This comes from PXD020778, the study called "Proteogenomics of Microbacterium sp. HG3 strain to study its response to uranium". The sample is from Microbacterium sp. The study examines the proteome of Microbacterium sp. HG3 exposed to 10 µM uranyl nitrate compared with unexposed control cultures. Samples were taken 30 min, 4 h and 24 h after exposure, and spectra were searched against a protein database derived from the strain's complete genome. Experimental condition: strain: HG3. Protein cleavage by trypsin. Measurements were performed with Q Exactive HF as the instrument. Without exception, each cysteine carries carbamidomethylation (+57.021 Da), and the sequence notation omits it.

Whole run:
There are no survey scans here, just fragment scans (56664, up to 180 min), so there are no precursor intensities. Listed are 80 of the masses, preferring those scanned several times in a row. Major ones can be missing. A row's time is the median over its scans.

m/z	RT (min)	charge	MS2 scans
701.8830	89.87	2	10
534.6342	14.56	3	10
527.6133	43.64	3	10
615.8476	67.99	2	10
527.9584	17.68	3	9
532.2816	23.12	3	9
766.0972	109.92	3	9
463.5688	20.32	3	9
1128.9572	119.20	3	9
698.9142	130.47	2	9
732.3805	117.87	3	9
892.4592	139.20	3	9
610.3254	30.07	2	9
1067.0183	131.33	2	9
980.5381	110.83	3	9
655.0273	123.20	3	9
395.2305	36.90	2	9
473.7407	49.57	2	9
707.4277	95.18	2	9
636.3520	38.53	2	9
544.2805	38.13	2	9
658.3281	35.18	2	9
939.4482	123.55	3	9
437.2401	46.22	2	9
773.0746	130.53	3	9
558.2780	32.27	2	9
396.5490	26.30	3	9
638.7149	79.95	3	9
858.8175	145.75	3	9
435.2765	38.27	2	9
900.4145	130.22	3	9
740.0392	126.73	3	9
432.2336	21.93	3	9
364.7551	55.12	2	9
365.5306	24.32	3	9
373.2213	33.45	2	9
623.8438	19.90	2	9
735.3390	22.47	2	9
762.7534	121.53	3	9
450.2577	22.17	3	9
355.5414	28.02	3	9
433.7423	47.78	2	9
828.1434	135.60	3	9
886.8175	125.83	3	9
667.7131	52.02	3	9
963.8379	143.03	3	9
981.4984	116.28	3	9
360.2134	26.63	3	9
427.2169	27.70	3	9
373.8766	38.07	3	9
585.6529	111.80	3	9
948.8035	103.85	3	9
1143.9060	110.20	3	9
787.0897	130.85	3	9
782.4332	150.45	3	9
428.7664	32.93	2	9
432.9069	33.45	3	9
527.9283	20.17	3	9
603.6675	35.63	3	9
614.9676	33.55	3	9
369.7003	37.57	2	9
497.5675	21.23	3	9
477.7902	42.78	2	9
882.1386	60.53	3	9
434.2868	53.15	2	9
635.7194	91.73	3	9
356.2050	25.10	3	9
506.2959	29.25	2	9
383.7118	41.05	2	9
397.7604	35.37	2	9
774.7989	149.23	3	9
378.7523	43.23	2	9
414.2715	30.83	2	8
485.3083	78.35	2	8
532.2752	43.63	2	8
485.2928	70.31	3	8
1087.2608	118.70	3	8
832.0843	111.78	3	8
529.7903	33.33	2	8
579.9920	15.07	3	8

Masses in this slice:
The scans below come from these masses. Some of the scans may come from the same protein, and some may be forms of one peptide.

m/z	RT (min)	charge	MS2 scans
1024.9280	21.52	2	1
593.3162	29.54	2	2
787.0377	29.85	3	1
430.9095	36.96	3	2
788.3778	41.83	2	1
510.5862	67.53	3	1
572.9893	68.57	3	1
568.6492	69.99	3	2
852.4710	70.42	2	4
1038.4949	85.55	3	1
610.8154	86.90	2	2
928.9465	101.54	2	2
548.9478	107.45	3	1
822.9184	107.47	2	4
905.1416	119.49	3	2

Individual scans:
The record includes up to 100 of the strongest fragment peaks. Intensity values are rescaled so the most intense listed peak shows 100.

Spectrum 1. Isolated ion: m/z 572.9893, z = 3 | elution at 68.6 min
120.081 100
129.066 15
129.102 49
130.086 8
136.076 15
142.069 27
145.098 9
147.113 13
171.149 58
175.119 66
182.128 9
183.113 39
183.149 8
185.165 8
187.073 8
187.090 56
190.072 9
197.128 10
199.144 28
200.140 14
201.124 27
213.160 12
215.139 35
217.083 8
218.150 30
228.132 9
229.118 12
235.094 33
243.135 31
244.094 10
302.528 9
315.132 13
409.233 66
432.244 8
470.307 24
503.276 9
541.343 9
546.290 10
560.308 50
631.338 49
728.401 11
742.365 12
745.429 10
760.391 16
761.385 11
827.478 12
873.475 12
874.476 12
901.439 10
Assignments: 120.081 = imm F, 129.102 = y1-H2O, 130.086 = y1-NH3, 147.113 = y1, 200.140 = a2, 201.124 = y2-NH3, 218.150 = y2, 228.132 = b2, 243.135 = y5-H2O^2+, 244.094 = GAD internal, 315.132 = AGAD internal, 432.244 = y4, 503.276 = y5, 560.308 = y6, 631.338 = y7, 728.401 = b6-NH3, 742.365 = y8-H2O, 745.429 = b6, 760.391 = y8, 827.478 = b7-NH3, 873.475 = y9, 874.476 = y9 M+1
Call: QVFKELVLEAGADVAK
Probability correct: 99%

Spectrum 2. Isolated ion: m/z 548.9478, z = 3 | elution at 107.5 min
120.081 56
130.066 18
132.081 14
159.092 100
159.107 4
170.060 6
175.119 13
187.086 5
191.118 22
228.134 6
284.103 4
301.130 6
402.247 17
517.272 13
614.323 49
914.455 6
Assignments: 120.081 = imm F, 159.092 = imm W, 175.119 = y1, 191.118 = a2, 228.134 = NL internal, 301.130 = WN internal, 402.247 = y3, 517.272 = y4, 614.323 = y5, 914.455 = y7
Call: AFWNLVNWPDVQR
Probability correct: 90%

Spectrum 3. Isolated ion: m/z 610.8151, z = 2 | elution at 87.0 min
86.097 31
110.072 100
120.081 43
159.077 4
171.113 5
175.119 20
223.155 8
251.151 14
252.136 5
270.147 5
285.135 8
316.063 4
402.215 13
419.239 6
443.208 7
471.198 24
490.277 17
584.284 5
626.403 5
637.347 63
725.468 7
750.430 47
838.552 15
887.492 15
Assignments: 86.097 = imm L/I, 110.072 = imm H, 120.081 = imm F, 159.077 = a2, 175.119 = y1, 223.155 = HL-CO internal, 251.151 = HL internal, 285.135 = FH internal, 402.215 = y3-NH3, 419.239 = y3, 471.198 = b4, 490.277 = y4, 584.284 = b5, 637.347 = y5, 750.430 = y6, 887.492 = y7
Call: DAFHLFAPFR
Probability correct: 99%

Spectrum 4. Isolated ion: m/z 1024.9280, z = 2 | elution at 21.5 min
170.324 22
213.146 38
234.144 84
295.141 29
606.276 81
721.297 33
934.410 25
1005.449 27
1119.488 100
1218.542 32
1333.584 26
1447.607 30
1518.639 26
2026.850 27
Assignments: 234.144 = y2, 606.276 = y6, 721.297 = y7, 934.410 = y9, 1005.449 = y10, 1119.488 = y11, 1218.542 = y12, 1333.584 = y13, 1447.607 = y14, 1518.639 = y15
Call: ECPGSANDVNANVDGAEDSK
Probability correct: 99%

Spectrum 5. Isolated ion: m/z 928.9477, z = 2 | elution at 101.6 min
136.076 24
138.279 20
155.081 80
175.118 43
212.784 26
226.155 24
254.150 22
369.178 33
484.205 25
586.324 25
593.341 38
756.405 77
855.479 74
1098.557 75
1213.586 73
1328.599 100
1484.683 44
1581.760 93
Assignments: 136.076 = imm Y, 155.081 = PG internal, 175.118 = y1, 254.150 = PGV internal, 369.178 = PGVD internal, 484.205 = PGVDD internal, 593.341 = y5, 756.405 = y6, 855.479 = y7, 1098.557 = y9, 1213.586 = y10, 1328.599 = y11, 1484.683 = y13, 1581.760 = y14
Call: GAFPGVDDNEVYSFLAR
Probability correct: 99%

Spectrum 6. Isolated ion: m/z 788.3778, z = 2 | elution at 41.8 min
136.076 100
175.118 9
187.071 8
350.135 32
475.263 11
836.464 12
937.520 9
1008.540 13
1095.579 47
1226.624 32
Assignments: 136.076 = imm Y, 175.118 = y1, 187.071 = b2, 350.135 = b3, 475.263 = y4, 836.464 = y7, 937.520 = y8, 1008.540 = y9, 1095.579 = y10, 1226.624 = y11
Call: DAYMSATYVVGKDR
Probability correct: 99%

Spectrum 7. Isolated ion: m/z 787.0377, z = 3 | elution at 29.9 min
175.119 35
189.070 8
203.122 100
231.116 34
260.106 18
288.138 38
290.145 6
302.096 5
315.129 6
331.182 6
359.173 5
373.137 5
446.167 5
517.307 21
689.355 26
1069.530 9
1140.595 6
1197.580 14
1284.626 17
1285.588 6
Assignments: 175.119 = y1, 189.070 = MG internal, 203.122 = a2, 231.116 = b2, 260.106 = MGA internal, 288.138 = b3, 290.145 = y2, 302.096 = ADD internal, 315.129 = GAAD internal, 331.182 = a4, 359.173 = b4, 373.137 = AADD internal, 517.307 = y4, 689.355 = y6, 1069.530 = y10, 1197.580 = y12, 1284.626 = y13
Call: VMGAADDAGSSLSGAGSHVGDVKDR
Probability correct: 90%

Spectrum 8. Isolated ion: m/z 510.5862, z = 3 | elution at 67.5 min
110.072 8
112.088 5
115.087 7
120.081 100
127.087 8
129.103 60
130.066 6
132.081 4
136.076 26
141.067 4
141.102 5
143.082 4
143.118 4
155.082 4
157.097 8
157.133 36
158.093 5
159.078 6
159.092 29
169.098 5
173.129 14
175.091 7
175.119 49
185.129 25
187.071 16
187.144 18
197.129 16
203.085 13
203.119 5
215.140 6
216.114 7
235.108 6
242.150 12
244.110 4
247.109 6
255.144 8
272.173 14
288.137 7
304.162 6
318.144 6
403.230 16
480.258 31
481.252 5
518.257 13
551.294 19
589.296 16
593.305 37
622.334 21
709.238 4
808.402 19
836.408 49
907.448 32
Assignments: 112.088 = imm R-NH3, 115.087 = AA-CO internal, 120.081 = imm F, 129.103 = a2, 136.076 = imm Y, 141.067 = GT-H2O internal, 143.082 = AA internal, 157.097 = b2, 158.093 = y1-NH3, 159.078 = GT internal, 175.091 = MA-CO internal, 175.119 = y1, 187.071 = GE internal, 203.085 = MA internal, 203.119 = y3-H2O^2+, 235.108 = AY internal, 288.137 = b3, 480.258 = y4, 551.294 = y5, 622.334 = y6, 808.402 = y8
Call: GVMAYTVGEAAGTFR
Probability correct: 99%
Source protein: GNAT family N-acetyltransferase (NMQ05_11190, A0ACD4B2B8, Microbacterium maritypicum)

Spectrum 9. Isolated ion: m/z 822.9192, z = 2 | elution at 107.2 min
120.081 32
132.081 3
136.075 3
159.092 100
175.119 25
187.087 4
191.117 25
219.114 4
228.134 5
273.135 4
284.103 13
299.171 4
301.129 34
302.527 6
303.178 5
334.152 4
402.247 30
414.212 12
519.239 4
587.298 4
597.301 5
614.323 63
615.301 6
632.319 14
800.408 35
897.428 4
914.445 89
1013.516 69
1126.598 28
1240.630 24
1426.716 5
Same neutral mass as scan 2, at another charge and at about the same time. Recurring here: scan 2's y1, y3, y5 and y7.
Assignments: 120.081 = imm F, 159.092 = imm W, 175.119 = y1, 191.117 = a2, 219.114 = b2, 228.134 = NL internal, 273.135 = WN-CO internal, 301.129 = WN internal, 303.178 = y2, 402.247 = y3, 414.212 = WNL internal, 519.239 = b4, 597.301 = y5-NH3, 614.323 = y5, 615.301 = b5-NH3, 632.319 = b5, 800.408 = y6, 897.428 = y7-NH3, 914.445 = y7, 1013.516 = y8, 1126.598 = y9, 1240.630 = y10, 1426.716 = y11
Call: AFWNLVNWPDVQR
Probability correct: 99%

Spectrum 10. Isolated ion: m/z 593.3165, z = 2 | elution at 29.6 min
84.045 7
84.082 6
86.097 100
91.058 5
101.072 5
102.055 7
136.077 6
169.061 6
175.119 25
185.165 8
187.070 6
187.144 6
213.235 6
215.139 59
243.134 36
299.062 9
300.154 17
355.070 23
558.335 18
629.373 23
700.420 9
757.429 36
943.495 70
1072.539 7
Assignments: 84.045 = imm E-H2O, 86.097 = imm L/I, 101.072 = imm Q, 102.055 = imm E, 169.061 = EG-H2O internal, 175.119 = y1, 187.070 = EG internal, 215.139 = a2, 243.134 = b2, 300.154 = b3, 558.335 = y5, 629.373 = y6, 757.429 = y8, 943.495 = y10, 1072.539 = y11
Call: LEGEGAAAQALR
Probability correct: 99%

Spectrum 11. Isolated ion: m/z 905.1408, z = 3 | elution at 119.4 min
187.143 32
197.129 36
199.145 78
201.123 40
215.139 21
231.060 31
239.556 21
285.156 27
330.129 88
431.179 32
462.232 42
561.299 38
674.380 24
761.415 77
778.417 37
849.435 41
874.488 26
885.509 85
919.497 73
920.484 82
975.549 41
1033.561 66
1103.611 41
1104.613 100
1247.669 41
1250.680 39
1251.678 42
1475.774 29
Assignments: 231.060 = b2, 285.156 = GVQ internal, 330.129 = b3, 431.179 = b4, 462.232 = y4, 561.299 = y5, 674.380 = y6, 761.415 = y7, 874.488 = y8, 975.549 = y9, 1103.611 = y10, 1247.669 = y12, 1475.774 = y14
Call: DDVTPVLTGVQLEVSGQTLSLVATDR
Probability correct: 90%

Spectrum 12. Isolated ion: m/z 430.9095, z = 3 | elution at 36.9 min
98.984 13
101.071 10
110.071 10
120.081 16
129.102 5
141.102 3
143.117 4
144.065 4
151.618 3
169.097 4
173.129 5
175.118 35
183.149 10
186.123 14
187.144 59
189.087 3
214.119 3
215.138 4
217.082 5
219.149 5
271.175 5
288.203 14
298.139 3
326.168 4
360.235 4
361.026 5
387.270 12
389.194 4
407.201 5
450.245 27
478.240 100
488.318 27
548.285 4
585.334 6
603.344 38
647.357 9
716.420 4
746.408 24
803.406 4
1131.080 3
Assignments: 141.102 = AP-CO internal, 169.097 = AP internal, 175.118 = y1, 189.087 = DT-CO internal, 217.082 = DT internal, 271.175 = y2-NH3, 288.203 = y2, 326.168 = PID internal, 387.270 = y3, 389.194 = b3-H2O, 407.201 = b3, 450.245 = a4, 478.240 = b4, 488.318 = y4, 585.334 = y5-H2O, 603.344 = y5, 803.406 = b7
Call: RYSAPIDTVIR
Probability correct: 75%
Alternative assignments: RYSAPIDTVLR (25%)
Source protein: GNAT family N-acetyltransferase (NMQ05_11190, A0ACD4B2B8, Microbacterium maritypicum)

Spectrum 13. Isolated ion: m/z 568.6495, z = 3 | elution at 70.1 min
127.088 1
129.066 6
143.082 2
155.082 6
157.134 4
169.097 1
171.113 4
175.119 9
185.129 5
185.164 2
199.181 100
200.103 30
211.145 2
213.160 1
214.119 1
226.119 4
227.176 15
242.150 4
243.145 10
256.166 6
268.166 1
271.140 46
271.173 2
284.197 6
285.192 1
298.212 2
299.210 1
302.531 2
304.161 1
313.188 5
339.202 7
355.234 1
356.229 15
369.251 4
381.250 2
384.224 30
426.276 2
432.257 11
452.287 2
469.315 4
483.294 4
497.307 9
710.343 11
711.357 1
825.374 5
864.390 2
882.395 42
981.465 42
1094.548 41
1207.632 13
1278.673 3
Assignments: 129.066 = GA internal, 143.082 = AA internal, 157.134 = AI-CO internal, 171.113 = IG internal, 175.119 = y1, 185.129 = AI internal, 185.164 = IV-CO internal, 199.181 = a2, 200.103 = GAA internal, 213.160 = IV internal, 214.119 = AAA internal, 227.176 = b2, 242.150 = IGA internal, 256.166 = AAI internal, 271.140 = GAAA internal, 284.197 = b3, 298.212 = AII internal, 304.161 = y2, 313.188 = IGAA internal, 355.234 = b4, 369.251 = AAII internal, 426.276 = b5, 432.257 = y3, 469.315 = a6, 497.307 = b6, 710.343 = y5, 825.374 = y6, 864.390 = y7-H2O, 882.395 = y7, 981.465 = y8, 1094.548 = y9, 1207.632 = y10, 1278.673 = y11
Call: LIGAAAIIVGDYDKER
Probability correct: 99%

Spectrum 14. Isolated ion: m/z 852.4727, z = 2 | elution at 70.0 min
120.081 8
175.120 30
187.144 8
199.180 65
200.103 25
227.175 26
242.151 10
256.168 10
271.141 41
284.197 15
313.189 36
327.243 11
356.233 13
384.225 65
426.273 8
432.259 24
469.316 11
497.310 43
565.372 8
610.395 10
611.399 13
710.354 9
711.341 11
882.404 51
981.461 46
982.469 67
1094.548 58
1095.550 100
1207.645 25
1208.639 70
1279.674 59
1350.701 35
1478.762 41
The same neutral mass as scan 13, in a different charge state and at about the same time. The peaks in common include that scan's b6, y1, y3, y5, y7, y8, y9 and y10.
Assignments: 175.120 = y1, 199.180 = a2, 200.103 = GAA internal, 227.175 = b2, 242.151 = IGA internal, 256.168 = AAI internal, 271.141 = GAAA internal, 284.197 = b3, 313.189 = IGAA internal, 426.273 = b5, 432.259 = y3, 469.316 = a6, 497.310 = b6, 610.395 = b7, 710.354 = y5, 882.404 = y7, 981.461 = y8, 1094.548 = y9, 1207.645 = y10
Call: LIGAAAIIVGDYDKER
Probability correct: 99%

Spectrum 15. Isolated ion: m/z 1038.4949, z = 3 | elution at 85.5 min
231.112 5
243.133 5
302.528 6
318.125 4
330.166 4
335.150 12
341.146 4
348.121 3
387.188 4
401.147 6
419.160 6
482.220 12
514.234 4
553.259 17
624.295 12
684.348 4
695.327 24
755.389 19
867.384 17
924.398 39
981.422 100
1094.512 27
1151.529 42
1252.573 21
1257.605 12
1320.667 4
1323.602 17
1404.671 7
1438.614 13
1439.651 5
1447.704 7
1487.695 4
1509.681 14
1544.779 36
Assignments: 318.125 = y2-NH3, 335.150 = y2, 387.188 = TVAD internal, 482.220 = y3, 553.259 = y4, 624.295 = y5, 684.348 = b7, 695.327 = y6, 755.389 = b8, 867.384 = y8, 924.398 = y9, 981.422 = y10, 1094.512 = y11, 1151.529 = y12, 1252.573 = y13, 1257.605 = b13, 1323.602 = y14, 1404.671 = b14, 1487.695 = b15-H2O, 1509.681 = y16
Call: AAGFTVHAPQGGYFTVADATGLGGGDAAAFCR
Probability correct: 99%

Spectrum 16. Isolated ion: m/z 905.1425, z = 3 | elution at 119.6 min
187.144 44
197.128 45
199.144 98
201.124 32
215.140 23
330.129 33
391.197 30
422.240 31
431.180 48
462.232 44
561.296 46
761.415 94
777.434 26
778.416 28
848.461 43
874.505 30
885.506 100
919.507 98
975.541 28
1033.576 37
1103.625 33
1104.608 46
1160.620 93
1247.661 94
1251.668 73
Same precursor as scan 11 and at about the same time. The peaks in common include scan 11's b4, y4, y5, y7, y8, y9, y10 and y12.
Assignments: 187.144 = LT-CO internal, 197.128 = PV internal, 201.124 = VT internal, 215.140 = LT internal, 330.129 = b3, 391.197 = y3, 431.180 = b4, 462.232 = y4, 561.296 = y5, 761.415 = y7, 874.505 = y8, 975.541 = y9, 1103.625 = y10, 1160.620 = y11, 1247.661 = y12
Call: DDVTPVLTGVQLEVSGQTLSLVATDR
Probability correct: 90%

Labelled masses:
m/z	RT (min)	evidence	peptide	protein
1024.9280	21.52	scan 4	ECPGSANDVNANVDGAEDSK	-
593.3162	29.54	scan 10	LEGEGAAAQALR	-
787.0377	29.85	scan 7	VMGAADDAGSSLSGAGSHVGDVKDR	-
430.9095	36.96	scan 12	RYSAPIDTVIR (I or L uncertain)	GNAT family N-acetyltransferase (A0ACD4B2B8)
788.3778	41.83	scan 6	DAYMSATYVVGKDR	-
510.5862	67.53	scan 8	GVMAYTVGEAAGTFR	GNAT family N-acetyltransferase (A0ACD4B2B8)
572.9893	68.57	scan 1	QVFKELVLEAGADVAK	-
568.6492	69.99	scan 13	LIGAAAIIVGDYDKER	-
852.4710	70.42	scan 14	LIGAAAIIVGDYDKER	-
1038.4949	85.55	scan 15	AAGFTVHAPQGGYFTVADATGLGGGDAAAFCR	-
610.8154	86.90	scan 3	DAFHLFAPFR	-
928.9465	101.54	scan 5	GAFPGVDDNEVYSFLAR	-
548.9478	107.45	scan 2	AFWNLVNWPDVQR	-
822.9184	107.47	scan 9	AFWNLVNWPDVQR	-
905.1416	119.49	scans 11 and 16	DDVTPVLTGVQLEVSGQTLSLVATDR	-

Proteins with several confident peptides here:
- Scans 8 and 12: 2 peptides of GNAT family N-acetyltransferase (NMQ05_11190, A0ACD4B2B8, Microbacterium maritypicum). These scans cover residues 247-261 and 337-347 of its 434 residues.